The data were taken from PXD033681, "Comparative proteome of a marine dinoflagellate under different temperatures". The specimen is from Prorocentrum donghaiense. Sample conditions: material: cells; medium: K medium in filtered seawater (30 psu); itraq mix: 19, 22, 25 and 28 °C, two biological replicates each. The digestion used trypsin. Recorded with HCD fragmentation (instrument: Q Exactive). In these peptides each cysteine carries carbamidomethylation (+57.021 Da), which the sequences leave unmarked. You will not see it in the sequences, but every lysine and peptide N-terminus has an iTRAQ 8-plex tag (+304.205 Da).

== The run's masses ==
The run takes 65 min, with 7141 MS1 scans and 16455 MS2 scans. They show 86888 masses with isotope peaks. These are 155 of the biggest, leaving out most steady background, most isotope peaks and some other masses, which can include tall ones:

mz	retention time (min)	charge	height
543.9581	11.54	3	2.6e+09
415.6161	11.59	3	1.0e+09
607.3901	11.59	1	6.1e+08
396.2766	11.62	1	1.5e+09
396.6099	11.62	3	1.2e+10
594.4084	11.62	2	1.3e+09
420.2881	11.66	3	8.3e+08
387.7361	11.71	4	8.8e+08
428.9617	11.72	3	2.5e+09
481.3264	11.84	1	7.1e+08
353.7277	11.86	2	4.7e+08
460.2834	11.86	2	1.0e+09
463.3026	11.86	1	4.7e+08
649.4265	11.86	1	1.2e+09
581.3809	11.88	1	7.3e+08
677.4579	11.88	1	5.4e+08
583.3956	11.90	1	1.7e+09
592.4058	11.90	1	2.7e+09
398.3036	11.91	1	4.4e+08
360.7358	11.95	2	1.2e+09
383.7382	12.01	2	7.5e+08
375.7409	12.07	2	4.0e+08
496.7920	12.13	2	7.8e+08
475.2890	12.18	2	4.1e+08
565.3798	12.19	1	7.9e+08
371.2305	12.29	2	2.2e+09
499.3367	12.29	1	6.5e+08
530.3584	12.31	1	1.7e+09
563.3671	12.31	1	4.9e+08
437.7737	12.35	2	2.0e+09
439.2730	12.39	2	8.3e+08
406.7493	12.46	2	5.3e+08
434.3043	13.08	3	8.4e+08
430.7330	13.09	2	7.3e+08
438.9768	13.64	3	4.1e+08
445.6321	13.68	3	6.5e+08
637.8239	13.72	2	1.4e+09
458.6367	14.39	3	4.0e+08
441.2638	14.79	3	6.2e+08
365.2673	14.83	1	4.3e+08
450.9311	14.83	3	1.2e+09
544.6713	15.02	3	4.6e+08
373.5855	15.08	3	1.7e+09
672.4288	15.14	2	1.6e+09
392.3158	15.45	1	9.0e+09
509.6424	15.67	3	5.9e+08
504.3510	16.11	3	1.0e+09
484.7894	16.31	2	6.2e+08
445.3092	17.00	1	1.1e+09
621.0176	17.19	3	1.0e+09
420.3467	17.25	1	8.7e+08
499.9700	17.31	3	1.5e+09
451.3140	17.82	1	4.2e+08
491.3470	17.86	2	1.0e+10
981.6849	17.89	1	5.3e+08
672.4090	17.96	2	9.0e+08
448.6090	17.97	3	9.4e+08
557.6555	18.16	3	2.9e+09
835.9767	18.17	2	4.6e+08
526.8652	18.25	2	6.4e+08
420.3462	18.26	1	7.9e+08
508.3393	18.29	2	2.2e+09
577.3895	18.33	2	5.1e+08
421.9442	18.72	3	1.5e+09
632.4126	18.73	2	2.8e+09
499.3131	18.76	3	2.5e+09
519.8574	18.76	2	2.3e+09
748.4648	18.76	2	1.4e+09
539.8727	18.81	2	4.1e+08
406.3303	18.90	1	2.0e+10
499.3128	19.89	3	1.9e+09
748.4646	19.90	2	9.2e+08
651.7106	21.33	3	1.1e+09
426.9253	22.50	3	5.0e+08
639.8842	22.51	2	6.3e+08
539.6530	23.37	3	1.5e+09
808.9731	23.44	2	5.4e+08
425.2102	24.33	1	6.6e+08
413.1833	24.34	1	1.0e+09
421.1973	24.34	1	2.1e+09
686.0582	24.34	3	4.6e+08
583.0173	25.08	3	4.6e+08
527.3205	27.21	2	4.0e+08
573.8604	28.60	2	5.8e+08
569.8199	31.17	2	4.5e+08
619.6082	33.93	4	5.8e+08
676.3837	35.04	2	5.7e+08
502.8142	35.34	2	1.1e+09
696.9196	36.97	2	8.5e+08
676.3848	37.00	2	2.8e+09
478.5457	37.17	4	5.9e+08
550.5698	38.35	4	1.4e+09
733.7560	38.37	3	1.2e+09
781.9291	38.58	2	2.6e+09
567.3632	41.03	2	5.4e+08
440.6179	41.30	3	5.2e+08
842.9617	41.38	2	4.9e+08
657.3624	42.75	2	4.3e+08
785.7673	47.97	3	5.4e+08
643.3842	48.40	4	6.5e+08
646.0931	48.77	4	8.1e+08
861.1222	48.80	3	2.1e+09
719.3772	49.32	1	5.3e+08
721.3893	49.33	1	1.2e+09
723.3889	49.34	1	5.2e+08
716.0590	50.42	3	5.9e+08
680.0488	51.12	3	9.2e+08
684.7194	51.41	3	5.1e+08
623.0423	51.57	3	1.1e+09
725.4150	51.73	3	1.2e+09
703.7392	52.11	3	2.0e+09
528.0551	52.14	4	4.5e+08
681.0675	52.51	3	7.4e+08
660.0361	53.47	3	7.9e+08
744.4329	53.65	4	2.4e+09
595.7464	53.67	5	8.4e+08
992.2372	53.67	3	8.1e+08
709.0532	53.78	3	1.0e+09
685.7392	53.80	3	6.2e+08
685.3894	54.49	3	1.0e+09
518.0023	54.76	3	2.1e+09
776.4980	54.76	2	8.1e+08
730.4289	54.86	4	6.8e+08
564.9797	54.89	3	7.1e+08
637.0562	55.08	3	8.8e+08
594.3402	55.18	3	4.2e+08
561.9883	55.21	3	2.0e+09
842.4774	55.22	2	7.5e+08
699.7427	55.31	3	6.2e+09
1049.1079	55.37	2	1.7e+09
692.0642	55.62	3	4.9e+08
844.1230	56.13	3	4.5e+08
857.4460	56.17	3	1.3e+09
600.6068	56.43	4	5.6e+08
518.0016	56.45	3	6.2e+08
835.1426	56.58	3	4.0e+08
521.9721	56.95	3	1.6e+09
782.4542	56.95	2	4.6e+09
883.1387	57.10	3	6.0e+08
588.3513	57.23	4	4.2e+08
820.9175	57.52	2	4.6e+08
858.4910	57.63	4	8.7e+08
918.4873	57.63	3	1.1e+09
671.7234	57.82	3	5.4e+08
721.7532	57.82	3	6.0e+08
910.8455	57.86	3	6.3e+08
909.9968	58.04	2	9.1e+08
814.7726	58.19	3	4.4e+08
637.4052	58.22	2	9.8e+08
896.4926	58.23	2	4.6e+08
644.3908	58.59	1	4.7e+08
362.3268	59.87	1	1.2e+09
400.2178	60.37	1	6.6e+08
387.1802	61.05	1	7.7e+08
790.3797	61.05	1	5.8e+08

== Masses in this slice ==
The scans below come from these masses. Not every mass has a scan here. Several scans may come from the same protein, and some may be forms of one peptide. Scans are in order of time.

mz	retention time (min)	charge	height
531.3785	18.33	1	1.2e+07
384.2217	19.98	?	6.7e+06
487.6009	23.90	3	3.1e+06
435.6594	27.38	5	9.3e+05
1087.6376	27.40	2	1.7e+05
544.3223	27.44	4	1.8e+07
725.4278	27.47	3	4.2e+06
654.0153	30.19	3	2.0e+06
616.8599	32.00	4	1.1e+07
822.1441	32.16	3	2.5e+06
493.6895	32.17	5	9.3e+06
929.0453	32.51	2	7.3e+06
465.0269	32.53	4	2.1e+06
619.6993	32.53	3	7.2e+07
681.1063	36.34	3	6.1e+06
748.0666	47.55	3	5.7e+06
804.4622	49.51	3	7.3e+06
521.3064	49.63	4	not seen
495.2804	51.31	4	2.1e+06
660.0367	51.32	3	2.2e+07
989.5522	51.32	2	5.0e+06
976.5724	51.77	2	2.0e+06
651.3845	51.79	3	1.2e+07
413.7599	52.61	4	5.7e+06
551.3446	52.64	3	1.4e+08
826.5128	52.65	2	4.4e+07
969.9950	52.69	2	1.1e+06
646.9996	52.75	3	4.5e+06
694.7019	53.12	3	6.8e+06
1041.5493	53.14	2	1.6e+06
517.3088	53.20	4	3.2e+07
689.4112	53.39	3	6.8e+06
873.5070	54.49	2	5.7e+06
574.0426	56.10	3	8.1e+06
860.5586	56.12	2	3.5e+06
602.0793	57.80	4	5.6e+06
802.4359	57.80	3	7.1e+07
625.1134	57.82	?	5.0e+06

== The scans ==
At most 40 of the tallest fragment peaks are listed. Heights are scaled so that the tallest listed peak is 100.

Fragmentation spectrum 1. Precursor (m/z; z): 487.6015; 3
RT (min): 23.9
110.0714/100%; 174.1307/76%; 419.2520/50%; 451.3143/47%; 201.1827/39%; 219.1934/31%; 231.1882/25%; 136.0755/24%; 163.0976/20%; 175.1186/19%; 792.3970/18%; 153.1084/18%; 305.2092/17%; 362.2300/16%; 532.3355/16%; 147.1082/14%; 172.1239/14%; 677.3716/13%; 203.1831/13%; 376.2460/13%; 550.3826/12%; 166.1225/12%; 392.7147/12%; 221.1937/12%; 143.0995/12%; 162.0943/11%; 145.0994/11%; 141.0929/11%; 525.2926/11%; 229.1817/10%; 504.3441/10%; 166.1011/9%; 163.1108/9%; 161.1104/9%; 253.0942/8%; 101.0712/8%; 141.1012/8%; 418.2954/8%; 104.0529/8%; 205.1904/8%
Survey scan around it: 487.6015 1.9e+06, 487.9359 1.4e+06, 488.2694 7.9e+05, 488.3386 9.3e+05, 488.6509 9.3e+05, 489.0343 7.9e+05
Peptide candidates: {"NLHDAFNVAR": "99%"}
Explained peaks: 110.0714 immonium H, 175.1186 y_1, 305.2092 cleaved tag, 392.7147 b_4^2+, 419.2520 b_1, 504.3441 a_2, 532.3355 b_2, 677.3716 y_6, 792.3970 y_7

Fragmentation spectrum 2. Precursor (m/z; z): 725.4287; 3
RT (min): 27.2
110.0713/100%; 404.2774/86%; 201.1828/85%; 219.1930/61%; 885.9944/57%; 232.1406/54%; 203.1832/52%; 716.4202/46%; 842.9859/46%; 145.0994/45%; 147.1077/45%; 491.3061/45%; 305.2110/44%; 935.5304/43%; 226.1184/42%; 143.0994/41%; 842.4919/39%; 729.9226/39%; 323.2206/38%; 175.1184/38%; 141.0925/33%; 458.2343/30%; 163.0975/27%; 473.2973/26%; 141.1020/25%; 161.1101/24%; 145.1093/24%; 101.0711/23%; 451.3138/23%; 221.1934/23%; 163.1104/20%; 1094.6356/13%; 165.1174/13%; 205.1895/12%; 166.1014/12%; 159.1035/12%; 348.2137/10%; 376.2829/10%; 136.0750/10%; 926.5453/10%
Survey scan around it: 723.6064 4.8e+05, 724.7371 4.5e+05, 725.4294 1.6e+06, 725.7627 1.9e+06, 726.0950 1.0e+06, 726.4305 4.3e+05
Peptide candidates: {"VSPQPIHSVVIVRPEGR": "90%"}
Explained peaks: 101.0711 immonium Q, 110.0713 immonium H, 175.1184 y_1, 226.1184 internal-PQ, 232.1406 y_2, 305.2110 cleaved tag, 376.2829 a_1, 404.2774 b_1, 458.2343 y_4, 473.2973 b_2-18, 491.3061 b_2, 716.4202 b_4, 729.9226 y_13^2+, 842.4919 y_15^2+, 842.9859 y_15^2+ iso1, 885.9944 y_16^2+, 926.5453 b_6, 1094.6356 y_10-17

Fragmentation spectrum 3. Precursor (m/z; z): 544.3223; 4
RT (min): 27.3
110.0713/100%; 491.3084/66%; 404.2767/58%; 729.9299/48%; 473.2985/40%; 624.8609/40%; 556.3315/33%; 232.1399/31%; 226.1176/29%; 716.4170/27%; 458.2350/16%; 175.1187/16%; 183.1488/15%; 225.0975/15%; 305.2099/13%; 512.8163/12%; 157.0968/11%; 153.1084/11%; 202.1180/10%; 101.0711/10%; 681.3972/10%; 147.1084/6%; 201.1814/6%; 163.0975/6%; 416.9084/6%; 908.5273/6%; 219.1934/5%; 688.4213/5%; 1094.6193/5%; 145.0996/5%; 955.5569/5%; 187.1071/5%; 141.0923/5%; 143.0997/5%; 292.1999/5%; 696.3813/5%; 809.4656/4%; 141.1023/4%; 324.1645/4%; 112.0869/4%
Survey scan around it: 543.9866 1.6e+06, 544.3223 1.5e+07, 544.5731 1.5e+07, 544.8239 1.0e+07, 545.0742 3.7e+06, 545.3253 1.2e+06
Same neutral mass as scan 2, at another charge and at about the same time. Recurring here: scan 2's b_1, b_2, b_4, y_1, y_2, y_4 and y_13^2+.
Peptide candidates: {"VSPQPIHSVVIVRPEGR": "99%"}
Explained peaks: 101.0711 immonium Q, 110.0713 immonium H, 112.0869 immonium R-17, 175.1187 y_1, 187.1071 internal-SV, 225.0975 internal-HS, 226.1176 internal-PQ, 232.1399 y_2, 305.2099 cleaved tag, 324.1645 internal-HSV, 404.2767 b_1, 416.9084 y_11^3+, 458.2350 y_4, 473.2985 b_2-18, 491.3084 b_2, 512.8163 y_9^2+, 556.3315 y_10^2+, 624.8609 y_11^2+, 681.3972 y_12^2+, 696.3813 y_6-17, 716.4170 b_4, 729.9299 y_13^2+, 809.4656 y_7-17, 908.5273 y_8-17, 1094.6193 y_10-17

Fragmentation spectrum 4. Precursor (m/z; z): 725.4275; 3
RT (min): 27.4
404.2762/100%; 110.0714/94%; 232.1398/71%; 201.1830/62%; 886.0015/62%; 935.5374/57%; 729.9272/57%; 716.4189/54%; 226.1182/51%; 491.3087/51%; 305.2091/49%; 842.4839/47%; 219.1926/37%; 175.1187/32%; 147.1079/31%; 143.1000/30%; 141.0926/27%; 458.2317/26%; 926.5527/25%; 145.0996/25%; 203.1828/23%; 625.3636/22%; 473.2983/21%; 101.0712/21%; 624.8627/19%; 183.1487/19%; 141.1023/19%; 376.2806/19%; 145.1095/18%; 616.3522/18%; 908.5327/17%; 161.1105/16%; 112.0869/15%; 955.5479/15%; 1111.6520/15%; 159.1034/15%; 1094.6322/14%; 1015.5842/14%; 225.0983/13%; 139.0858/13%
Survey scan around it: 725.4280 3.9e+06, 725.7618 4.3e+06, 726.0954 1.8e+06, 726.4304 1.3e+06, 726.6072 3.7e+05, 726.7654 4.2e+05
Same neutral mass as scan 3, at another charge and at about the same time. The peaks in common include that scan's b_1, b_2, b_4, y_1, y_2, y_4, y_11^2+ and y_13^2+.
Peptide candidates: {"VSPQPIHSVVIVRPEGR": "99%"}
Explained peaks: 101.0712 immonium Q, 110.0714 immonium H, 112.0869 immonium R-17, 175.1187 y_1, 225.0983 internal-HS, 226.1182 internal-PQ, 232.1398 y_2, 305.2091 cleaved tag, 376.2806 a_1, 404.2762 b_1, 458.2317 y_4, 473.2983 b_2-18, 491.3087 b_2, 616.3522 b_9-18^2+, 624.8627 y_11^2+, 625.3636 b_9^2+, 716.4189 b_4, 729.9272 y_13^2+, 842.4839 y_15^2+, 886.0015 y_16^2+, 908.5327 b_6-18, 926.5527 b_6, 1094.6322 y_10-17, 1111.6520 y_10

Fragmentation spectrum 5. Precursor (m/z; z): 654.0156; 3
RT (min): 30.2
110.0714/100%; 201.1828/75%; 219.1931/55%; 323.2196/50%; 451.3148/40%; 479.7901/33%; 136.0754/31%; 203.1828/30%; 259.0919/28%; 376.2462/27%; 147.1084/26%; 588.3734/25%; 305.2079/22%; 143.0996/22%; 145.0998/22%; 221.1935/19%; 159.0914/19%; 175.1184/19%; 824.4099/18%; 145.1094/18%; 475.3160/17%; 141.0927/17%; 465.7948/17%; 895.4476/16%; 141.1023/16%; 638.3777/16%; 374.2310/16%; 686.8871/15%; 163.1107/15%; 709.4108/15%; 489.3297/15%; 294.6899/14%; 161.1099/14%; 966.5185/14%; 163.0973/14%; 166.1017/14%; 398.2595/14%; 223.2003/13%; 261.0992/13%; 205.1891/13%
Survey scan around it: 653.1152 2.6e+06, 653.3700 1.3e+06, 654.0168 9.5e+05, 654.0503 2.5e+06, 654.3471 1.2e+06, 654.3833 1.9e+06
Peptide candidates: {"GLYAAGEVAGGIHGNNR": "80%", "anything else": "20%"}
Explained peaks: 110.0714 immonium H, 136.0754 immonium Y, 175.1184 y_1, 475.3160 b_2, 638.3777 b_3, 709.4108 b_4, 824.4099 y_8, 895.4476 y_9, 966.5185 b_7

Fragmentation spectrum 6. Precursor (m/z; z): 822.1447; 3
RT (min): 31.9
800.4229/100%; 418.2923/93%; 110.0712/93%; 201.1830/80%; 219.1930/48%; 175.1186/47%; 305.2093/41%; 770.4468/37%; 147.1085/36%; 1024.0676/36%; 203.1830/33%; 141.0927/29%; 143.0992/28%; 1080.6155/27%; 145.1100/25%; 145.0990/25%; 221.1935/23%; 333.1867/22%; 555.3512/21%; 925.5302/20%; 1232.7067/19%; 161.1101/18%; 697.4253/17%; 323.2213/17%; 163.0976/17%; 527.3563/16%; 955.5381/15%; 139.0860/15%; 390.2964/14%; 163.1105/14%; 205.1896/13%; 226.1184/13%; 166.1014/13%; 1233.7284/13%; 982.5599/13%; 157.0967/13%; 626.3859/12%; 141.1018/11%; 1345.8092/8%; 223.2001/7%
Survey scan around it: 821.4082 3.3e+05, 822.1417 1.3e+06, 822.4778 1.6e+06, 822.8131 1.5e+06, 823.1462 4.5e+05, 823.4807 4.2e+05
Peptide candidates: {"IHAALDGHLKPQLESAR": "99%"}
Explained peaks: 110.0712 immonium H, 175.1186 y_1, 226.1184 internal-PQ, 305.2093 cleaved tag, 333.1867 y_3, 390.2964 a_1, 418.2923 b_1, 527.3563 a_2, 555.3512 b_2, 626.3859 b_3, 697.4253 b_4, 770.4468 y_11^2+, 800.4229 y_7, 925.5302 b_6, 955.5381 y_15^2+, 982.5599 b_7, 1024.0676 y_16^2+, 1232.7067 b_9, 1345.8092 y_9

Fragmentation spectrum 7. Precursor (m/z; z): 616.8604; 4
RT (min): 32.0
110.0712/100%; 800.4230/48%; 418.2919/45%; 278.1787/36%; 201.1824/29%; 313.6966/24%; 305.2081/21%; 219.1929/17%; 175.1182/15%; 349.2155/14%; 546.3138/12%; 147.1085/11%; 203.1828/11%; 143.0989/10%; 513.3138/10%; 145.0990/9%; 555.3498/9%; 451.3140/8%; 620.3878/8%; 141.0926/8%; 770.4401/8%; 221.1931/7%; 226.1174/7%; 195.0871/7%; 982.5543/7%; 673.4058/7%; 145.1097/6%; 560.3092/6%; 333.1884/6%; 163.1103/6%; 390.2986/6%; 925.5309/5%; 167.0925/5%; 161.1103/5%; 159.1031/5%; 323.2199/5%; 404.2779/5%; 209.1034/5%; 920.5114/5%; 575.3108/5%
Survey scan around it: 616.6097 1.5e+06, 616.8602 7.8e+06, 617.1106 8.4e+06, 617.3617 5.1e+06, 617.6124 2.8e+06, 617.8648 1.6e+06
Same neutral mass as scan 6, in a different charge state and at about the same time. Recurring here: that scan's b_1, b_2, b_6, b_7, y_1, y_3, y_7 and y_11^2+.
Peptide candidates: {"IHAALDGHLKPQLESAR": "99%"}
Explained peaks: 110.0712 immonium H, 167.0925 internal-GH-28, 175.1182 y_1, 195.0871 internal-GH, 209.1034 internal-HA, 226.1174 internal-PQ, 278.1787 b_2^2+, 305.2081 cleaved tag, 313.6966 b_3^2+, 333.1884 y_3, 349.2155 b_4^2+, 390.2986 a_1, 418.2919 b_1, 555.3498 b_2, 560.3092 b_8^2+, 575.3108 y_5, 673.4058 y_9^2+, 770.4401 y_11^2+, 800.4230 y_7, 925.5309 b_6, 982.5543 b_7

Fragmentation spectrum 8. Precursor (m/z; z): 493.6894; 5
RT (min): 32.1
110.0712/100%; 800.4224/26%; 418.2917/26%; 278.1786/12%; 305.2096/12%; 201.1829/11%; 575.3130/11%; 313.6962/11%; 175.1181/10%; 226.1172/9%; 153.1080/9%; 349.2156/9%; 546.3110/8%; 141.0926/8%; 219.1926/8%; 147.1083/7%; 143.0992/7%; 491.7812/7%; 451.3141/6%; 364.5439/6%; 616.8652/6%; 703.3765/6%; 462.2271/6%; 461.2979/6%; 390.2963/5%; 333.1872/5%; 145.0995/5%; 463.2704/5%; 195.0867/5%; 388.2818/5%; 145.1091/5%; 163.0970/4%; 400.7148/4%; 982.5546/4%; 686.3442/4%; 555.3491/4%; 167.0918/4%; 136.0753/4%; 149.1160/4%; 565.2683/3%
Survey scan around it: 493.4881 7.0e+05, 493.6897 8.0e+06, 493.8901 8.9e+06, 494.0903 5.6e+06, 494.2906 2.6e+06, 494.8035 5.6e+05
Same neutral mass as scan 6, at another charge and at about the same time. Shared peaks include that scan's b_1, b_2, b_7, y_1, y_3 and y_7.
Peptide candidates: {"IHAALDGHLKPQLESAR": "99%"}
Explained peaks: 110.0712 immonium H, 167.0918 internal-GH-28, 175.1181 y_1, 195.0867 internal-GH, 226.1172 internal-PQ, 278.1786 b_2^2+, 305.2096 cleaved tag, 313.6962 b_3^2+, 333.1872 y_3, 349.2156 b_4^2+, 390.2963 a_1, 400.7148 y_7^2+, 418.2917 b_1, 462.2271 y_4, 463.2704 b_6^2+, 491.7812 b_7^2+, 555.3491 b_2, 575.3130 y_5, 616.8652 y_8^2+, 686.3442 y_6-17, 703.3765 y_6, 800.4224 y_7, 982.5546 b_7

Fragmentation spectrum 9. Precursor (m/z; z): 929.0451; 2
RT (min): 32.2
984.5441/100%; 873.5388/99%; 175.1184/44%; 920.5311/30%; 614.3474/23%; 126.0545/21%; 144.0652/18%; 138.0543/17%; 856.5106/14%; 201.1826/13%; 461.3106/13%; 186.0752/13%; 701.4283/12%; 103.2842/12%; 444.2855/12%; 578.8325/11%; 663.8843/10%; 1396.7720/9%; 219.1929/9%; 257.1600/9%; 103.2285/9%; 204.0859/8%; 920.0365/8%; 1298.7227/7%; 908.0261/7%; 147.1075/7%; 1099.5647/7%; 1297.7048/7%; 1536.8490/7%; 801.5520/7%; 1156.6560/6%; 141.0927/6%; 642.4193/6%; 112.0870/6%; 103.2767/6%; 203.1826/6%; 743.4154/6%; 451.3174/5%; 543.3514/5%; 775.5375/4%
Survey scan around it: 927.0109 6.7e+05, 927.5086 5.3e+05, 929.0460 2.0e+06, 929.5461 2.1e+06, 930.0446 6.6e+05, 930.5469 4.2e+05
Peptide candidates: {"RVVVDGPEAVTGVVR": "99%"}
Explained peaks: 112.0870 immonium R-17, 175.1184 y_1, 257.1600 y_2-17, 461.3106 b_1, 543.3514 b_2-17, 578.8325 b_8^2+, 614.3474 b_9^2+, 642.4193 b_3-17, 663.8843 b_10^2+, 701.4283 y_7, 856.5106 b_5-17, 873.5388 b_5, 920.0365 precursor-18^2+, 920.5311 precursor-17^2+, 984.5441 y_10, 1099.5647 y_11, 1156.6560 b_8, 1297.7048 y_13, 1396.7720 y_14

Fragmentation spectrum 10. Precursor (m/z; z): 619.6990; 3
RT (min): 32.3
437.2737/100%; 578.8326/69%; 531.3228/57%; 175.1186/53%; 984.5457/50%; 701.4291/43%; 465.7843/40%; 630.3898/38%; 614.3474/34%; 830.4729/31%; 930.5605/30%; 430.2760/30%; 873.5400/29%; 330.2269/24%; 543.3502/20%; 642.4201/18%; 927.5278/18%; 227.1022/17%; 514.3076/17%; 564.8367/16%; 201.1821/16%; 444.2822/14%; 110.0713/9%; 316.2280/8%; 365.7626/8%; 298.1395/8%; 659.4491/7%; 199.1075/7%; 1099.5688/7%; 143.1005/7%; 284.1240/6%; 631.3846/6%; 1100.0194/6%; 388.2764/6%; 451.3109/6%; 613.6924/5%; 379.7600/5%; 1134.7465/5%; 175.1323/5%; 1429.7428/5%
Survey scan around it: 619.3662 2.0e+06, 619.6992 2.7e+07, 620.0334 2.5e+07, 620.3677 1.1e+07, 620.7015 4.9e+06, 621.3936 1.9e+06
The same neutral mass as scan 9, in a different charge state and at about the same time. Recurring here: scan 9's b_5, b_8^2+, b_9^2+, y_1, y_7, y_10 and y_11.
Peptide candidates: {"RVVVDGPEAVTGVVR": "99%"}
Explained peaks: 175.1186 y_1, 199.1075 internal-PE-28, 227.1022 internal-PE, 284.1240 internal-GPE, 298.1395 internal-PEA, 330.2269 b_3^2+, 379.7600 b_4^2+, 430.2760 y_4, 437.2737 b_5^2+, 465.7843 b_6^2+, 514.3076 b_7^2+, 531.3228 y_5, 543.3502 b_2-17, 578.8326 b_8^2+, 613.6924 precursor-18^3+, 614.3474 b_9^2+, 630.3898 y_6, 642.4201 b_3-17, 659.4491 b_3, 701.4291 y_7, 830.4729 y_8, 873.5400 b_5, 927.5278 y_9, 930.5605 b_6, 984.5457 y_10, 1099.5688 y_11

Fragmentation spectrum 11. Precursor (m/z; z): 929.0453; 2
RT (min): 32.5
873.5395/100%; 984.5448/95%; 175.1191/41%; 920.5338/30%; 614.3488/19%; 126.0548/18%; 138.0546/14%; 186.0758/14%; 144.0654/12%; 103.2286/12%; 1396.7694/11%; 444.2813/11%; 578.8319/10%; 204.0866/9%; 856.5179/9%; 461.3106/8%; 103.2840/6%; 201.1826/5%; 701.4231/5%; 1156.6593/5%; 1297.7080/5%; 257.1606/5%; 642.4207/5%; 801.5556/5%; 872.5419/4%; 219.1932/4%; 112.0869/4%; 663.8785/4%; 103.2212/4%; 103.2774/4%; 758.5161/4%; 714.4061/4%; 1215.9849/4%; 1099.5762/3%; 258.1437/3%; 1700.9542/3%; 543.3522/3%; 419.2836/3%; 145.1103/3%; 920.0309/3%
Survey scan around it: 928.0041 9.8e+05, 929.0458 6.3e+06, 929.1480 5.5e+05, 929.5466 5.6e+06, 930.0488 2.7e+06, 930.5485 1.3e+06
The same precursor as scan 9 and at about the same time. The peaks in common include that scan's b_9^2+, b_10^2+, y_1, y_7, y_10, y_11, y_13 and y_14.
Peptide candidates: {"RVVVDGPEAVTGVVR": "99%"}
Explained peaks: 112.0869 immonium R-17, 175.1191 y_1, 257.1606 y_2-17, 258.1437 internal-VTG, 461.3106 b_1, 543.3522 b_2-17, 578.8319 b_8^2+, 614.3488 b_9^2+, 642.4207 b_3-17, 663.8785 b_10^2+, 701.4231 y_7, 714.4061 b_11^2+, 758.5161 b_4, 856.5179 b_5-17, 873.5395 b_5, 920.0309 precursor-18^2+, 920.5338 precursor-17^2+, 984.5448 y_10, 1099.5762 y_11, 1156.6593 b_8, 1297.7080 y_13, 1396.7694 y_14

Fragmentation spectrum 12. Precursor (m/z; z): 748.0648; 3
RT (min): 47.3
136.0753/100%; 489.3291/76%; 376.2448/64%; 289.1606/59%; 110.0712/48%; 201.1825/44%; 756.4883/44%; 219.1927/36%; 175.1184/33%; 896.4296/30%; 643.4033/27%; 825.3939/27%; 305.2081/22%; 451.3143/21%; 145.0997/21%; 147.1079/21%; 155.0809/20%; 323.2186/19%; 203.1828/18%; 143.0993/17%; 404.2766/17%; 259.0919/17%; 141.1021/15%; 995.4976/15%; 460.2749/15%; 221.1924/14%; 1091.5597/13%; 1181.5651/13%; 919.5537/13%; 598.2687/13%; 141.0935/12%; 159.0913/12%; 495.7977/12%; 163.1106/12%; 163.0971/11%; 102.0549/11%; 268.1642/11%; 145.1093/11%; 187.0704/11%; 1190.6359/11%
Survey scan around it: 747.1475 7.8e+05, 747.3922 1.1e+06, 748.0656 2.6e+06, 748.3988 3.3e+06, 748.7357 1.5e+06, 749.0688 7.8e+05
Peptide candidates: {"AIPGLYAAGEVAGGIHGN[Deamidated]NR": "95%"}
Explained peaks: 102.0549 immonium E, 110.0712 immonium H, 136.0753 immonium Y, 155.0809 internal-PG, 175.1184 y_1, 187.0704 internal-GE, 268.1642 internal-IPG, 289.1606 y_2, 376.2448 b_1, 489.3291 b_2, 598.2687 y_5, 643.4033 b_4, 756.4883 b_5, 825.3939 y_8, 896.4296 y_9, 919.5537 b_6, 995.4976 y_10, 1181.5651 y_12

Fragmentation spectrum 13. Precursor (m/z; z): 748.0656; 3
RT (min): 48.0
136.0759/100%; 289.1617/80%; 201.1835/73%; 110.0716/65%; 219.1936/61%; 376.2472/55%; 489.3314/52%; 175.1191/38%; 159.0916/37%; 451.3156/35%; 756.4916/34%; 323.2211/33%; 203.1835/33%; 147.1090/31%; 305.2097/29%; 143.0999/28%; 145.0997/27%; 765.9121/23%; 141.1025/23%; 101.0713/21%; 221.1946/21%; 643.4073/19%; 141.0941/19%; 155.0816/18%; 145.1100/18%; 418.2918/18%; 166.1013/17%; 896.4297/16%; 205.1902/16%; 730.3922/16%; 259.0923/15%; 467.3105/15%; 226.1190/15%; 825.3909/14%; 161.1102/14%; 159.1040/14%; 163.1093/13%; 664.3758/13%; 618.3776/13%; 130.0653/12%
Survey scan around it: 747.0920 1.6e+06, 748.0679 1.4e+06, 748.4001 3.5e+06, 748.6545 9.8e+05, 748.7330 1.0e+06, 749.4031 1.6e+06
The same precursor as scan 12. Recurring here: scan 12's b_1, b_2, b_4, b_5, y_1, y_2, y_8 and y_9.
Peptide candidates: {"AIPGLYAAGEVAGGIHGN[Deamidated]NR": "75%", "AIPGLYAAGEVAGGIHGNN[Deamidated]R": "10%"}
Explained peaks (first sequence): 110.0716 immonium H, 136.0759 immonium Y, 175.1191 y_1, 289.1617 y_2, 305.2097 cleaved tag, 376.2472 b_1, 489.3314 b_2, 643.4073 b_4, 756.4916 b_5, 825.3909 y_8, 896.4297 y_9

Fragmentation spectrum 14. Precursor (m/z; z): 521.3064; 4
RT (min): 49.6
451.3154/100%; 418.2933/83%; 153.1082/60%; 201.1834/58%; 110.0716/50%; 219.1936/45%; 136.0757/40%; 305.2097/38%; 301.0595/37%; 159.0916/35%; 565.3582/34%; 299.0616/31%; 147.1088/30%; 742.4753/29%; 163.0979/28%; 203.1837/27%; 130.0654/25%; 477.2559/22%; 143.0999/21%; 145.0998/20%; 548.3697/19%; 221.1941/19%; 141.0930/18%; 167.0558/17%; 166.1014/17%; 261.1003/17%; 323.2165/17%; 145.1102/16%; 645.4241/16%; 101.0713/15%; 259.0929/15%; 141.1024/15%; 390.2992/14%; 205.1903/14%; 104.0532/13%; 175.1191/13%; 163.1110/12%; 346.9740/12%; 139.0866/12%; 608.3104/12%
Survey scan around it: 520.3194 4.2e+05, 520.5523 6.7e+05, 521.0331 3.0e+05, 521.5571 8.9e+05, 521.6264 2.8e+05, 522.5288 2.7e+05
Peptide candidates: {"IFAGIIM[Oxidation]HHPPPK": "95%"}
Explained peaks: 104.0532 immonium M, 110.0716 immonium H, 305.2097 cleaved tag, 323.2165 y_3^2+, 390.2992 a_1, 418.2933 b_1, 451.3154 y_1, 548.3697 y_2, 565.3582 b_2, 645.4241 y_3, 742.4753 y_4

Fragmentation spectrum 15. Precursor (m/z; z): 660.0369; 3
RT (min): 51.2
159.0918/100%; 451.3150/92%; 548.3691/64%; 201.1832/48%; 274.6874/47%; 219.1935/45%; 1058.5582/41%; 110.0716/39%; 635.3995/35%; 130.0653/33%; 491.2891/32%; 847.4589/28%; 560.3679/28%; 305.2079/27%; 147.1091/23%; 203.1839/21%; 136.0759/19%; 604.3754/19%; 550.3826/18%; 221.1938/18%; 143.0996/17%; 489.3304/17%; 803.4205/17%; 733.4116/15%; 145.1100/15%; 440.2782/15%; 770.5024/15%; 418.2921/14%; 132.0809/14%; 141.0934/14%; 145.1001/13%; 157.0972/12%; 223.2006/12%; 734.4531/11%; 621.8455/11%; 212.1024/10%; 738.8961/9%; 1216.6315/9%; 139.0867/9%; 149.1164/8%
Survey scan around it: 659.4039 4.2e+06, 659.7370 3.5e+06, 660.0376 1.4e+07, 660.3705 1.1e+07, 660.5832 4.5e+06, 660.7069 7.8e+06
Peptide candidates: {"WIEGGPGGWVSPK": "98%"}
Explained peaks: 159.0918 immonium W, 212.1024 internal-GGP, 274.6874 y_2^2+, 451.3150 y_1, 491.2891 b_1, 548.3691 y_2, 604.3754 b_2, 635.3995 y_3, 733.4116 b_3, 847.4589 b_5, 1058.5582 b_8

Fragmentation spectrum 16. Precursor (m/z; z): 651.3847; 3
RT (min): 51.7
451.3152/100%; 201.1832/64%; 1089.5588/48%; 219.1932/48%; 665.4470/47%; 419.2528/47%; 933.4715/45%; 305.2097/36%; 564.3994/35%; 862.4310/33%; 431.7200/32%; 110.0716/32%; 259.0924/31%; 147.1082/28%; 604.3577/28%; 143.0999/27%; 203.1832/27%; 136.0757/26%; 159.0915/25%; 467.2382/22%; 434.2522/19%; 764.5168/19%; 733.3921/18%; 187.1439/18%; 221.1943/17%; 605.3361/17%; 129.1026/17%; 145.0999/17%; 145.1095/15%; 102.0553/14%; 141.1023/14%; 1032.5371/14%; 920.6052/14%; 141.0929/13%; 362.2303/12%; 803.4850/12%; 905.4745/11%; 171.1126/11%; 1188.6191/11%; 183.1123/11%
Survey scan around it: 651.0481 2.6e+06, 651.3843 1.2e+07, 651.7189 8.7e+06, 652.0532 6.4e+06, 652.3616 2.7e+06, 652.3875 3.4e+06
Peptide candidates: {"NWQEAVGVVTLK": "99%"}
Explained peaks: 102.0553 immonium E, 159.0915 immonium W, 171.1126 internal-AV, 305.2097 cleaved tag, 419.2528 b_1, 451.3152 y_1, 564.3994 y_2, 605.3361 b_2, 665.4470 y_3, 733.3921 b_3, 764.5168 y_4, 862.4310 b_4, 905.4745 a_5, 920.6052 y_6, 933.4715 b_5, 1032.5371 b_6, 1089.5588 b_7, 1188.6191 b_8

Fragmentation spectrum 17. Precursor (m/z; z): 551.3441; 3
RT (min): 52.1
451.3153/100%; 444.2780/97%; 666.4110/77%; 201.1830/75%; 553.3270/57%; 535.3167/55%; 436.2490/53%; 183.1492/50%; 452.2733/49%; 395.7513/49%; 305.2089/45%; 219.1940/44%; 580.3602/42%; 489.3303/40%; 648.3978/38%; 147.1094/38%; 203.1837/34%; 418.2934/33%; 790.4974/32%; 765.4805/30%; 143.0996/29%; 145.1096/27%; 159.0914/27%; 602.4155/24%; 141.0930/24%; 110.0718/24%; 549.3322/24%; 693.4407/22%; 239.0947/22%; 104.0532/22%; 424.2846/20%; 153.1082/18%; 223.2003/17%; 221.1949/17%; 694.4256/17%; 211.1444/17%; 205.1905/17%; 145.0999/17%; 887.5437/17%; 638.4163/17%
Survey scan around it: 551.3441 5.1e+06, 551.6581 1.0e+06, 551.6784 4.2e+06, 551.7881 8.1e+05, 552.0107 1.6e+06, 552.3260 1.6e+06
Peptide candidates: {"FTLVPPLEK": "99%"}
Explained peaks: 183.1492 internal-PL-28, 211.1444 internal-PL, 395.7513 y_4^2+, 424.2846 a_1, 444.2780 y_5^2+, 451.3153 y_1, 452.2733 b_1, 535.3167 b_2-18, 553.3270 b_2, 580.3602 y_2, 638.4163 a_3, 648.3978 b_3-18, 666.4110 b_3, 693.4407 y_3, 765.4805 b_4, 790.4974 y_4, 887.5437 y_5

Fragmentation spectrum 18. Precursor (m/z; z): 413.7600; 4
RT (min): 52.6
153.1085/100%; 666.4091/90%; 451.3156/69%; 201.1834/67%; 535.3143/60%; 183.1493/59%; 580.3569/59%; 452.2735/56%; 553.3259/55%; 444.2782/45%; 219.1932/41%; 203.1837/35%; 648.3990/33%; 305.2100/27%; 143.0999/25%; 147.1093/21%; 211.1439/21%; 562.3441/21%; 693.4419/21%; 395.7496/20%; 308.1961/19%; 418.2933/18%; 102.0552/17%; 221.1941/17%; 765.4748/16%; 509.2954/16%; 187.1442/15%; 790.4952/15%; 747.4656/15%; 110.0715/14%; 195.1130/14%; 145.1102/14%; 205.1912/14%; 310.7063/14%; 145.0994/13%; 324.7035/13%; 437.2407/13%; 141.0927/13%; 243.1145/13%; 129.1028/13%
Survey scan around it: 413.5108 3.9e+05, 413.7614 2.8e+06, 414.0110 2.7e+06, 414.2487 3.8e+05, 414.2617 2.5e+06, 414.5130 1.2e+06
The same neutral mass as scan 17, at another charge and at about the same time. Recurring here: that scan's b_3, b_4, y_1, y_2, y_3, y_4, y_4^2+ and y_5^2+.
Peptide candidates: {"FTLVPPLEK": "99%"}
Explained peaks: 102.0552 immonium E, 183.1493 internal-PL-28, 195.1130 internal-PP, 211.1439 internal-PL, 305.2100 cleaved tag, 308.1961 internal-PPL, 395.7496 y_4^2+, 444.2782 y_5^2+, 451.3156 y_1, 452.2735 b_1, 535.3143 b_2-18, 553.3259 b_2, 562.3441 y_2-18, 580.3569 y_2, 648.3990 b_3-18, 666.4091 b_3, 693.4419 y_3, 747.4656 b_4-18, 765.4748 b_4, 790.4952 y_4

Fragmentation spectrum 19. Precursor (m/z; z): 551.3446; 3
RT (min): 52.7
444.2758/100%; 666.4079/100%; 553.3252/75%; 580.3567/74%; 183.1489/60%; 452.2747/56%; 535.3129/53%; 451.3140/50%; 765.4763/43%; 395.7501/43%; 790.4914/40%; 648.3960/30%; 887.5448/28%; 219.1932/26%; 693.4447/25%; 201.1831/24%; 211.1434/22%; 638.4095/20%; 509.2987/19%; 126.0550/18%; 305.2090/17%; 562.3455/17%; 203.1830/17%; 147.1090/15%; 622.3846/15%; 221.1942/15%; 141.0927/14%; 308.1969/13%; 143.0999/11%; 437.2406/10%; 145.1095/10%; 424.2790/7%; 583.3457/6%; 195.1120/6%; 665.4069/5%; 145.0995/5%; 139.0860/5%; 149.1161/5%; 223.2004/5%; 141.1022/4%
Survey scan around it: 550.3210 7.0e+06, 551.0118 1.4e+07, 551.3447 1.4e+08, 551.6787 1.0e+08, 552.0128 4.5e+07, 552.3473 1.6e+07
Same neutral mass as scan 18, in a different charge state and at about the same time. Shared peaks include scan 18's b_3, b_4, y_1, y_2, y_3, y_4, y_4^2+ and y_5^2+.
Peptide candidates: {"FTLVPPLEK": "99%"}
Explained peaks: 183.1489 internal-PL-28, 195.1120 internal-PP, 211.1434 internal-PL, 305.2090 cleaved tag, 308.1969 internal-PPL, 395.7501 y_4^2+, 424.2790 a_1, 444.2758 y_5^2+, 451.3140 y_1, 452.2747 b_1, 535.3129 b_2-18, 553.3252 b_2, 562.3455 y_2-18, 580.3567 y_2, 638.4095 a_3, 648.3960 b_3-18, 666.4079 b_3, 693.4447 y_3, 765.4763 b_4, 790.4914 y_4, 887.5448 y_5

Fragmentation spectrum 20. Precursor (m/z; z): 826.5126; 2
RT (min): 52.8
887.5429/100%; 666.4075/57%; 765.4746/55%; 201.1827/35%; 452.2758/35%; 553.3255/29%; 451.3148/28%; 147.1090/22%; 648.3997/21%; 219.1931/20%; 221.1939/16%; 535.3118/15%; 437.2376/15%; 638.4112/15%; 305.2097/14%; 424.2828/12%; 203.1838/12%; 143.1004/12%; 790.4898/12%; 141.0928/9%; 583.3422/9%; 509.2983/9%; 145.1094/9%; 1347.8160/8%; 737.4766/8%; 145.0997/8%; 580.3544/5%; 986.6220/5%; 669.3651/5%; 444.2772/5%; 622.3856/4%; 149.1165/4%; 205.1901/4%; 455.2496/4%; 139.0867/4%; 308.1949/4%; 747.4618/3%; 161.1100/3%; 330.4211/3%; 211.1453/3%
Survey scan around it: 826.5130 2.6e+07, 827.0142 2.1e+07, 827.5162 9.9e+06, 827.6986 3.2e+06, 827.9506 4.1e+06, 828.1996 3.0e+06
Same neutral mass as scan 17, in a different charge state. Shared peaks include that scan's b_2, b_3, b_4, y_1, y_2, y_4, y_5 and y_5^2+.
Peptide candidates: {"FTLVPPLEK": "99%"}
Explained peaks: 305.2097 cleaved tag, 308.1949 internal-PPL, 424.2828 a_1, 437.2376 internal-PPLE, 444.2772 y_5^2+, 451.3148 y_1, 452.2758 b_1, 535.3118 b_2-18, 553.3255 b_2, 580.3544 y_2, 638.4112 a_3, 648.3997 b_3-18, 666.4075 b_3, 737.4766 a_4, 747.4618 b_4-18, 765.4746 b_4, 790.4898 y_4, 887.5429 y_5, 986.6220 y_6

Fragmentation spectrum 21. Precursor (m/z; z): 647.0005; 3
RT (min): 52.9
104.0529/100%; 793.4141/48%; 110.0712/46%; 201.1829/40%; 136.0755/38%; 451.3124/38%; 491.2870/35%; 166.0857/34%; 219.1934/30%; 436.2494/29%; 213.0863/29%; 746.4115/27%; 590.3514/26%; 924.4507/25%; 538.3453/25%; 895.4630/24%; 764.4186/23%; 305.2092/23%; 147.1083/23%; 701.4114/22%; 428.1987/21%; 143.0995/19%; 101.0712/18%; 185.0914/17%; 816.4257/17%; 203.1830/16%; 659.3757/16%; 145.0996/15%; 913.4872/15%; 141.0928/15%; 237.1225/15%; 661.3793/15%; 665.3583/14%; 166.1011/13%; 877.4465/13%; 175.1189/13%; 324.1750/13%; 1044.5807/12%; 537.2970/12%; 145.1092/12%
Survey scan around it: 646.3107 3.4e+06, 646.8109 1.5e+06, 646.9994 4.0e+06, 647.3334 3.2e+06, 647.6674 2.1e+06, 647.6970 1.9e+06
Peptide candidates: {"WVSSMMPDYSK": "99%"}
Explained peaks: 104.0529 immonium M, 136.0755 immonium Y, 185.0914 internal-PD-28, 213.0863 internal-PD, 305.2092 cleaved tag, 451.3124 y_1, 491.2870 b_1, 538.3453 y_2, 590.3514 b_2, 659.3757 b_3-18, 701.4114 y_3, 746.4115 b_4-18, 764.4186 b_4, 816.4257 y_4, 877.4465 b_5-18, 895.4630 b_5, 913.4872 y_5

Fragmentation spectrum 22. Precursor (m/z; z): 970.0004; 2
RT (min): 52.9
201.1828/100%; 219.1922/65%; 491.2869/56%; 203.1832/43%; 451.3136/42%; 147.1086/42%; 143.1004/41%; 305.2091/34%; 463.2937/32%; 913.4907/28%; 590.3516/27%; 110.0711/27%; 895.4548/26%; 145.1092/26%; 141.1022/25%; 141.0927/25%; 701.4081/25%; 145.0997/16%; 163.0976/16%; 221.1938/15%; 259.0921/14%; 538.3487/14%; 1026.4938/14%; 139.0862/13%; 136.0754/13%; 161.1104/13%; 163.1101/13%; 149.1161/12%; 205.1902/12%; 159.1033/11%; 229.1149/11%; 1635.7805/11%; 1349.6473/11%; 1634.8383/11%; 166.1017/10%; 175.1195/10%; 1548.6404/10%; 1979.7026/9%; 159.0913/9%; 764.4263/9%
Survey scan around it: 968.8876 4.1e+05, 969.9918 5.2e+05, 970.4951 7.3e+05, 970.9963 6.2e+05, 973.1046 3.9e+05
The same neutral mass as scan 21, in a different charge state and at about the same time. Recurring here: scan 21's b_1, b_2, b_4, b_5, y_1, y_2, y_3 and y_5.
Peptide candidates: {"WVSSMMPDYSK": "99%"}
Explained peaks: 136.0754 immonium Y, 159.0913 immonium W, 305.2091 cleaved tag, 451.3136 y_1, 463.2937 a_1, 491.2869 b_1, 538.3487 y_2, 590.3516 b_2, 701.4081 y_3, 764.4263 b_4, 895.4548 b_5, 913.4907 y_5, 1026.4938 b_6, 1349.6473 y_9

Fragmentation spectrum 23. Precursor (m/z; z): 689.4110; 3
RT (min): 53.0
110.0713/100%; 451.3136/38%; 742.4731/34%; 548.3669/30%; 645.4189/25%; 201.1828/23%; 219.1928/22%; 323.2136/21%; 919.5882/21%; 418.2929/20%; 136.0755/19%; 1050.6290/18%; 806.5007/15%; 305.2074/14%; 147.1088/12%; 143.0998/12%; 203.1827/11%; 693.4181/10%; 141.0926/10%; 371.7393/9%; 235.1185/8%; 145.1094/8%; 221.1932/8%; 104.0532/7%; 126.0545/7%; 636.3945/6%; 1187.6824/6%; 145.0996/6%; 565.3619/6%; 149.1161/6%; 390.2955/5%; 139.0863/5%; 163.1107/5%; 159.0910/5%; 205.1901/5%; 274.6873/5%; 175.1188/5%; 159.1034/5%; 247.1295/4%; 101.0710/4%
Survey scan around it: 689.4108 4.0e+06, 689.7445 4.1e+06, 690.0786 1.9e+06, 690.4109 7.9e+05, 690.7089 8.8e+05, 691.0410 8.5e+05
Relative to scan 14, this peptide measures about 15.99 Da lighter. Recurring here: scan 14's b_1, b_2, y_1, y_2, y_3, y_3^2+ and y_4.
Peptide candidates: {"IFAGIIMHHPPPK": "99%"}
Explained peaks: 104.0532 immonium M, 110.0713 immonium H, 235.1185 internal-HP, 274.6873 y_2^2+, 323.2136 y_3^2+, 371.7393 y_4^2+, 390.2955 a_1, 418.2929 b_1, 451.3136 y_1, 548.3669 y_2, 565.3619 b_2, 636.3945 b_3, 645.4189 y_3, 693.4181 b_4, 742.4731 y_4, 806.5007 b_5, 919.5882 b_6, 1050.6290 b_7, 1187.6824 b_8

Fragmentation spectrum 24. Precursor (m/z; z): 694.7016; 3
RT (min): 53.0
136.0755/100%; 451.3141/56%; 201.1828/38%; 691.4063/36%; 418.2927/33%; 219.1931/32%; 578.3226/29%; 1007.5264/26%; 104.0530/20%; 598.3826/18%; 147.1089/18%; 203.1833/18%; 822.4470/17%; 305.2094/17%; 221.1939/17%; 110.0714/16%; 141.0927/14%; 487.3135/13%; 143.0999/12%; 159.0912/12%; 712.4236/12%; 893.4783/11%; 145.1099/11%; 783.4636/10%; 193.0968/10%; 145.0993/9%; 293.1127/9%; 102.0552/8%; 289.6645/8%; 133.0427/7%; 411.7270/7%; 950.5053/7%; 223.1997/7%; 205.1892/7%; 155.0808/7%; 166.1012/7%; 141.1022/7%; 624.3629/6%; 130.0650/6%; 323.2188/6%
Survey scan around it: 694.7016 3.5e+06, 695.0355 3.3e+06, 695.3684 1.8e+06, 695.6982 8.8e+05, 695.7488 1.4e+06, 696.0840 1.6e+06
Peptide candidates: {"ICIMAGGYEANFK": "99%"}
Explained peaks: 102.0552 immonium E, 104.0530 immonium M, 133.0427 immonium C(cam), 136.0755 immonium Y, 293.1127 internal-YE, 305.2094 cleaved tag, 418.2927 b_1, 451.3141 y_1, 578.3226 b_2, 598.3826 y_2, 691.4063 b_3, 712.4236 y_3, 783.4636 y_4, 822.4470 b_4, 893.4783 b_5, 950.5053 b_6, 1007.5264 b_7

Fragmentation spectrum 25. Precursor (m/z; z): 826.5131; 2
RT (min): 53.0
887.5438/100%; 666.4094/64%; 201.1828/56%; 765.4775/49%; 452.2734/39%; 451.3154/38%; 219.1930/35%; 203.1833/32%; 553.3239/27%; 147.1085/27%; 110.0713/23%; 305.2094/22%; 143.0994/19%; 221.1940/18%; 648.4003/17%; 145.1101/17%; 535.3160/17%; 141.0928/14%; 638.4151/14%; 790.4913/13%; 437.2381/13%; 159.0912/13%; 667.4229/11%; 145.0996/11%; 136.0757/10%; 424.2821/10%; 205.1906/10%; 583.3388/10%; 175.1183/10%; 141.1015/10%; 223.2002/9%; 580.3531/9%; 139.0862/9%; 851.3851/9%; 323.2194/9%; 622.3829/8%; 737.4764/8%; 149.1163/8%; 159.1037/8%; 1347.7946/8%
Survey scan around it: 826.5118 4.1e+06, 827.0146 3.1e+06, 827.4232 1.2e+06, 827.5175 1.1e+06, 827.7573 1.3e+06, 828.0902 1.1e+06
The same neutral mass as scan 19, in a different charge state and at about the same time. The peaks in common include scan 19's b_1, b_2, b_3, b_4, y_1, y_2, y_4 and y_5.
Peptide candidates: {"FTLVPPLEK": "99%"}
Explained peaks: 305.2094 cleaved tag, 424.2821 a_1, 437.2381 internal-PPLE, 451.3154 y_1, 452.2734 b_1, 535.3160 b_2-18, 553.3239 b_2, 580.3531 y_2, 638.4151 a_3, 648.4003 b_3-18, 666.4094 b_3, 737.4764 a_4, 765.4775 b_4, 790.4913 y_4, 887.5438 y_5

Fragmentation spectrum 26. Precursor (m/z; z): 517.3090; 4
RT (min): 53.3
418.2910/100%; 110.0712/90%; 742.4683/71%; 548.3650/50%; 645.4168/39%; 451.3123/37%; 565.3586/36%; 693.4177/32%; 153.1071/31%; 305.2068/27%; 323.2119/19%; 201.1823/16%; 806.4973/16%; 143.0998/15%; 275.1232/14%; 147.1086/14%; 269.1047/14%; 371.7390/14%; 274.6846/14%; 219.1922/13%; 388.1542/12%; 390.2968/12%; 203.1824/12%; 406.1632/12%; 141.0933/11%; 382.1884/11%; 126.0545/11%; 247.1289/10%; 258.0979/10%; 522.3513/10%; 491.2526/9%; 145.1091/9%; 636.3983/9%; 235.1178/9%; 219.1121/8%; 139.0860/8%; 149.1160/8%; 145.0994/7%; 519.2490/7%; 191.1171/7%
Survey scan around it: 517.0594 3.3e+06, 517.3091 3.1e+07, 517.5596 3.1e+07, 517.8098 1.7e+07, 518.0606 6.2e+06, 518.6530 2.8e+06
Same neutral mass as scan 23, in a different charge state and at about the same time. Recurring here: scan 23's b_5, y_1, y_2, y_2^2+, y_3, y_3^2+, y_4 and y_4^2+.
Peptide candidates: {"IFAGIIMHHPPPK": "99%"}
Explained peaks: 110.0712 immonium H, 191.1171 internal-FA-28, 219.1121 internal-FA, 235.1178 internal-HP, 247.1289 internal-HH-28, 269.1047 internal-MH, 274.6846 y_2^2+, 275.1232 internal-HH, 305.2068 cleaved tag, 323.2119 y_3^2+, 371.7390 y_4^2+, 382.1884 internal-IMH, 390.2968 a_1, 406.1632 internal-MHH, 418.2910 b_1, 451.3123 y_1, 548.3650 y_2, 565.3586 b_2, 636.3983 b_3, 645.4168 y_3, 693.4177 b_4, 742.4683 y_4, 806.4973 b_5

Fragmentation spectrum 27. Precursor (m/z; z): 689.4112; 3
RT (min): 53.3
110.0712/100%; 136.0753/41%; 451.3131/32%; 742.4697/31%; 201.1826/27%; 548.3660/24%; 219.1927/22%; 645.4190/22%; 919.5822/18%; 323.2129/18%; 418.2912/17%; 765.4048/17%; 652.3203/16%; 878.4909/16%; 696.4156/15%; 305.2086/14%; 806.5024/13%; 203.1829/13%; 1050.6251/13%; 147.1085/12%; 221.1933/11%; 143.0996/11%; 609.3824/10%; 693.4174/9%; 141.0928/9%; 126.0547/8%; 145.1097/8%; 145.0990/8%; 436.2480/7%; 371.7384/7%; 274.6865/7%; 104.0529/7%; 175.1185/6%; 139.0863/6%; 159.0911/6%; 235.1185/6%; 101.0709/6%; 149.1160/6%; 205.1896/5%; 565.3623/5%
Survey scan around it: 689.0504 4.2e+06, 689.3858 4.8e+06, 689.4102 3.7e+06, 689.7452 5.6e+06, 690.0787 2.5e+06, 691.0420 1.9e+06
The same precursor as scan 23 and at about the same time. The peaks in common include that scan's b_7, y_1, y_2, y_2^2+, y_3, y_3^2+, y_4 and y_4^2+.
Peptide candidates: {"IFAGIIMHHPPPK": "99%"}
Explained peaks: 104.0529 immonium M, 110.0712 immonium H, 235.1185 internal-HP, 274.6865 y_2^2+, 305.2086 cleaved tag, 323.2129 y_3^2+, 371.7384 y_4^2+, 418.2912 b_1, 451.3131 y_1, 548.3660 y_2, 565.3623 b_2, 645.4190 y_3, 693.4174 b_4, 742.4697 y_4, 806.5024 b_5, 919.5822 b_6, 1050.6251 b_7

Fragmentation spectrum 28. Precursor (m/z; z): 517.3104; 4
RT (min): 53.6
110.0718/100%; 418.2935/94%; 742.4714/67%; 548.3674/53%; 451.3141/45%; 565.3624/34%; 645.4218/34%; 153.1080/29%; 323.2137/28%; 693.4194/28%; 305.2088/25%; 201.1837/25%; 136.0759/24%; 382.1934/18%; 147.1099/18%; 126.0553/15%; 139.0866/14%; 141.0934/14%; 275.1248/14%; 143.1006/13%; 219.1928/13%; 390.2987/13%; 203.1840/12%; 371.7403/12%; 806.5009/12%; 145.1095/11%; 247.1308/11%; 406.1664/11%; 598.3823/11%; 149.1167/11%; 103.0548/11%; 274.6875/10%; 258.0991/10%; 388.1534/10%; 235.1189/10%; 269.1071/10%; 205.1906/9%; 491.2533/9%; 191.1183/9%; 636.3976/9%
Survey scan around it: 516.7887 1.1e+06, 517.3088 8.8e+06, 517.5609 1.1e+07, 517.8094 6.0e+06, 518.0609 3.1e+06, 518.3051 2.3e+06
Same neutral mass as scan 27, in a different charge state and at about the same time. The peaks in common include that scan's b_5, y_1, y_2, y_2^2+, y_3, y_3^2+, y_4 and y_4^2+.
Peptide candidates: {"IFAGIIMHHPPPK": "99%"}
Explained peaks: 110.0718 immonium H, 235.1189 internal-HP, 247.1308 internal-HH-28, 269.1071 internal-MH, 274.6875 y_2^2+, 275.1248 internal-HH, 305.2088 cleaved tag, 323.2137 y_3^2+, 371.7403 y_4^2+, 390.2987 a_1, 406.1664 internal-MHH, 418.2935 b_1, 451.3141 y_1, 548.3674 y_2, 565.3624 b_2, 636.3976 b_3, 645.4218 y_3, 693.4194 b_4, 742.4714 y_4, 806.5009 b_5

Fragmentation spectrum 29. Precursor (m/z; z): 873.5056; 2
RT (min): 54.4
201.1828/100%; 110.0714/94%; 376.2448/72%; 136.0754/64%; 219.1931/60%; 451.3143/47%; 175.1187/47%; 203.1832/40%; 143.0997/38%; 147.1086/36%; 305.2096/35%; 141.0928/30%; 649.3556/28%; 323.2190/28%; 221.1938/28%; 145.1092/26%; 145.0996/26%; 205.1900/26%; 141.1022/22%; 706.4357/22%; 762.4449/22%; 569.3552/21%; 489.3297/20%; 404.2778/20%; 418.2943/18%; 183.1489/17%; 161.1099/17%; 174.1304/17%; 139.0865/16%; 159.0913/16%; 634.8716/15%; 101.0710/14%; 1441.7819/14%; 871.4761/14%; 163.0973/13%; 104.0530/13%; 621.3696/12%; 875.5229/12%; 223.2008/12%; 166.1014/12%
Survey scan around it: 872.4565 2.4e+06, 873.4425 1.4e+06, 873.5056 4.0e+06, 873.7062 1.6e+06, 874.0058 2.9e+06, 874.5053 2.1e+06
Peptide candidates: {"ALCILGAYEK": "99%"}
Explained peaks: 136.0754 immonium Y, 305.2096 cleaved tag, 376.2448 b_1, 451.3143 y_1, 489.3297 b_2, 621.3696 a_3, 649.3556 b_3, 762.4449 b_4, 871.4761 y_5, 875.5229 b_5

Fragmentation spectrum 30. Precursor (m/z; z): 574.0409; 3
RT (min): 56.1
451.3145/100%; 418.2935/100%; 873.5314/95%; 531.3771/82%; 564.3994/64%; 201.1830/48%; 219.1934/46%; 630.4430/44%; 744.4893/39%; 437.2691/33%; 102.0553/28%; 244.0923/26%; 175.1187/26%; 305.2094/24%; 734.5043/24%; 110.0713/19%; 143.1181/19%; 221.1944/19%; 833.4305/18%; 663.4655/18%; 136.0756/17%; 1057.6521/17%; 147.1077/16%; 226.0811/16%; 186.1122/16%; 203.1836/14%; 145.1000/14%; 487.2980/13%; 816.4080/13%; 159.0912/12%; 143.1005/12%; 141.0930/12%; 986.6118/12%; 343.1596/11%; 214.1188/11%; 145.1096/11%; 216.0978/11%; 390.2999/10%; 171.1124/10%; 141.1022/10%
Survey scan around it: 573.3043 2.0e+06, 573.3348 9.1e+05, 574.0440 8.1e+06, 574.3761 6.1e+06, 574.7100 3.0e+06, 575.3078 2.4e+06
Peptide candidates: {"IIVNEIAVLK": "99%"}
Explained peaks: 102.0553 immonium E, 143.1181 internal-AV-28, 171.1124 internal-AV, 214.1188 internal-VN, 216.0978 internal-NE-28, 226.0811 internal-NE-18, 244.0923 internal-NE, 305.2094 cleaved tag, 343.1596 internal-VNE, 390.2999 a_1, 418.2935 b_1, 451.3145 y_1, 531.3771 b_2, 564.3994 y_2, 630.4430 b_3, 663.4655 y_3, 734.5043 y_4, 744.4893 b_4, 873.5314 b_5, 986.6118 b_6, 1057.6521 b_7

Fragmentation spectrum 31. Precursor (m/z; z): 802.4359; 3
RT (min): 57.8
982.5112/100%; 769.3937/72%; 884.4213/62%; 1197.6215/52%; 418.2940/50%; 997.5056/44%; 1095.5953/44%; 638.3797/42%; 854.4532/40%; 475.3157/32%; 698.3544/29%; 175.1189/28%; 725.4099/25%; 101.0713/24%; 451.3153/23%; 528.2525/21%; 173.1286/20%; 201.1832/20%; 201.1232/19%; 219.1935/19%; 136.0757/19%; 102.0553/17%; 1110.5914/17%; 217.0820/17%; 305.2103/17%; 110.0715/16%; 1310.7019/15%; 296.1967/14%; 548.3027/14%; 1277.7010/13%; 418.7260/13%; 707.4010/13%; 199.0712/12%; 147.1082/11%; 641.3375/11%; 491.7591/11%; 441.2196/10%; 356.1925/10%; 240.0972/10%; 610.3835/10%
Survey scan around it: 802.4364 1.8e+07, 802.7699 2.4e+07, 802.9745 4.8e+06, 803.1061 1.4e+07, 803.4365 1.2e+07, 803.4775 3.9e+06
Peptide candidates: {"LGYSEQLISLLDAGLSHER": "99%"}
Explained peaks: 101.0713 immonium Q, 102.0553 immonium E, 110.0715 immonium H, 136.0757 immonium Y, 173.1286 internal-IS-28, 175.1189 y_1, 199.0712 internal-SE-18, 201.1232 internal-IS, 217.0820 internal-SE, 305.2103 cleaved tag, 418.2940 b_1, 441.2196 y_3, 475.3157 b_2, 528.2525 y_4, 610.3835 a_3, 638.3797 b_3, 641.3375 y_5, 698.3544 y_6, 707.4010 b_4-18, 725.4099 b_4, 769.3937 y_7, 854.4532 b_5, 884.4213 y_8, 982.5112 b_6, 997.5056 y_9, 1095.5953 b_7, 1110.5914 y_10, 1197.6215 y_11, 1277.7010 b_9-18, 1310.7019 y_12

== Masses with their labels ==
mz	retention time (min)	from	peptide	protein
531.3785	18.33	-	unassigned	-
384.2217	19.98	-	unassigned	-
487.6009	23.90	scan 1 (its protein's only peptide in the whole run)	NLHDAFNVAR	T-complex protein 1 subunit gamma (A0ABN9T8B0) (rests on one peptide)
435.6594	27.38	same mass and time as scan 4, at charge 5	VSPQPIHSVVIVRPEGR	a variant or close relative of DUF1015 domain-containing protein (A0ABN9S343)
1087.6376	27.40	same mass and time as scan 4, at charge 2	VSPQPIHSVVIVRPEGR	a variant or close relative of DUF1015 domain-containing protein (A0ABN9S343)
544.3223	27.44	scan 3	VSPQPIHSVVIVRPEGR	a variant or close relative of DUF1015 domain-containing protein (A0ABN9S343)
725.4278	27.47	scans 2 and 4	VSPQPIHSVVIVRPEGR	a variant or close relative of DUF1015 domain-containing protein (A0ABN9S343)
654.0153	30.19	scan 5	GLYAAGEVAGGIHGNNR (uncertain)	FAD-dependent oxidoreductase 2 FAD-binding domain-containing protein (A0ABN9Y4N9), if the peptide is right
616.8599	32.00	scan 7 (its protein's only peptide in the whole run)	IHAALDGHLKPQLESAR	carnosine N-methyltransferase (A0ABN9TY69) (rests on one peptide)
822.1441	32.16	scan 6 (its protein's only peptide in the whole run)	IHAALDGHLKPQLESAR	carnosine N-methyltransferase (A0ABN9TY69) (rests on one peptide)
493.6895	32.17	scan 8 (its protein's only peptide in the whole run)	IHAALDGHLKPQLESAR	carnosine N-methyltransferase (A0ABN9TY69) (rests on one peptide)
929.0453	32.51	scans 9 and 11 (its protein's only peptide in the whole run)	RVVVDGPEAVTGVVR	Large ribosomal subunit protein eL14 domain-containing protein (A0ABN9R989) (rests on one peptide)
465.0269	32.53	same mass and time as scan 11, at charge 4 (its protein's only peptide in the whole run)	RVVVDGPEAVTGVVR	Large ribosomal subunit protein eL14 domain-containing protein (A0ABN9R989) (rests on one peptide)
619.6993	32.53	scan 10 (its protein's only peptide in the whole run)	RVVVDGPEAVTGVVR	Large ribosomal subunit protein eL14 domain-containing protein (A0ABN9R989) (rests on one peptide)
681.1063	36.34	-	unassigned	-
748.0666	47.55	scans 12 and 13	AIPGLYAAGEVAGGIHGN[Deamidated]NR	FAD-dependent oxidoreductase 2 FAD-binding domain-containing protein (A0ABN9Y4N9)
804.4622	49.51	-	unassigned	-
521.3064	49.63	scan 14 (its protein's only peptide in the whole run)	IFAGIIM[Oxidation]HHPPPK	Ferredoxin thioredoxin reductase alpha chain domain-containing protein (A0ABN9UVK5) (rests on one peptide)
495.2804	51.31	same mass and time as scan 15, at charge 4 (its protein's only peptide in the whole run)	WIEGGPGGWVSPK	Rubisco LSMT substrate-binding domain-containing protein (A0ABN9QQH0) (rests on one peptide)
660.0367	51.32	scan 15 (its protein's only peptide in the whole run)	WIEGGPGGWVSPK	Rubisco LSMT substrate-binding domain-containing protein (A0ABN9QQH0) (rests on one peptide)
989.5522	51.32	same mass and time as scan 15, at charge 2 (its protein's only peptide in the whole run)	WIEGGPGGWVSPK	Rubisco LSMT substrate-binding domain-containing protein (A0ABN9QQH0) (rests on one peptide)
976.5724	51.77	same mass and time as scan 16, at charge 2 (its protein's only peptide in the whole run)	NWQEAVGVVTLK	UDP-N-acetylglucosamine diphosphorylase (A0ABN9WQ08) (rests on one peptide)
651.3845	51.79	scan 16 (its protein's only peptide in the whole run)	NWQEAVGVVTLK	UDP-N-acetylglucosamine diphosphorylase (A0ABN9WQ08) (rests on one peptide)
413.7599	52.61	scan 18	FTLVPPLEK	a variant or close relative of DUF1015 domain-containing protein (A0ABN9S343)
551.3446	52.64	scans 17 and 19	FTLVPPLEK	a variant or close relative of DUF1015 domain-containing protein (A0ABN9S343)
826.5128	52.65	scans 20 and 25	FTLVPPLEK	a variant or close relative of DUF1015 domain-containing protein (A0ABN9S343)
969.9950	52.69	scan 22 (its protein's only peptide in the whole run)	WVSSMMPDYSK	DnaJ homolog subfamily C member 16 (A0ABN9Y230) (rests on one peptide)
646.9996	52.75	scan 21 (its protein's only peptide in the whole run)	WVSSMMPDYSK	DnaJ homolog subfamily C member 16 (A0ABN9Y230) (rests on one peptide)
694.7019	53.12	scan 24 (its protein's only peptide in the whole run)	ICIMAGGYEANFK	Uncharacterized protein (A0ABN9XMT5) (rests on one peptide)
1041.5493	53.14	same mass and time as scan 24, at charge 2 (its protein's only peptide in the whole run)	ICIMAGGYEANFK	Uncharacterized protein (A0ABN9XMT5) (rests on one peptide)
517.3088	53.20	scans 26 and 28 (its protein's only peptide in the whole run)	IFAGIIMHHPPPK	Ferredoxin thioredoxin reductase alpha chain domain-containing protein (A0ABN9UVK5) (rests on one peptide)
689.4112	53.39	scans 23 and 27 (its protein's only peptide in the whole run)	IFAGIIMHHPPPK	Ferredoxin thioredoxin reductase alpha chain domain-containing protein (A0ABN9UVK5) (rests on one peptide)
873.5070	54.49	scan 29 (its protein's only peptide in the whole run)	ALCILGAYEK	Uncharacterized protein (A0ABN9U020) (rests on one peptide)
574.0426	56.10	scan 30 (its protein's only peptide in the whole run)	IIVNEIAVLK	Uncharacterized protein (A0ABN9RW30) (rests on one peptide)
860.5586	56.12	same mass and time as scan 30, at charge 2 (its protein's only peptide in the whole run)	IIVNEIAVLK	Uncharacterized protein (A0ABN9RW30) (rests on one peptide)
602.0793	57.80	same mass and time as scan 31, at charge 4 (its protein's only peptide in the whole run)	LGYSEQLISLLDAGLSHER	Clathrin heavy chain (A0ABN9VCX2) (rests on one peptide)
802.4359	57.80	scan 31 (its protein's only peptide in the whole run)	LGYSEQLISLLDAGLSHER	Clathrin heavy chain (A0ABN9VCX2) (rests on one peptide)
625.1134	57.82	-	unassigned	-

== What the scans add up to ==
- Scans 2, 3, 4, 17, 18, 19, 20 and 25: 2 peptides of DUF1015 domain-containing protein (PCOR1329_LOCUS25043, A0ABN9S343, Prorocentrum cordatum) or of its close relatives.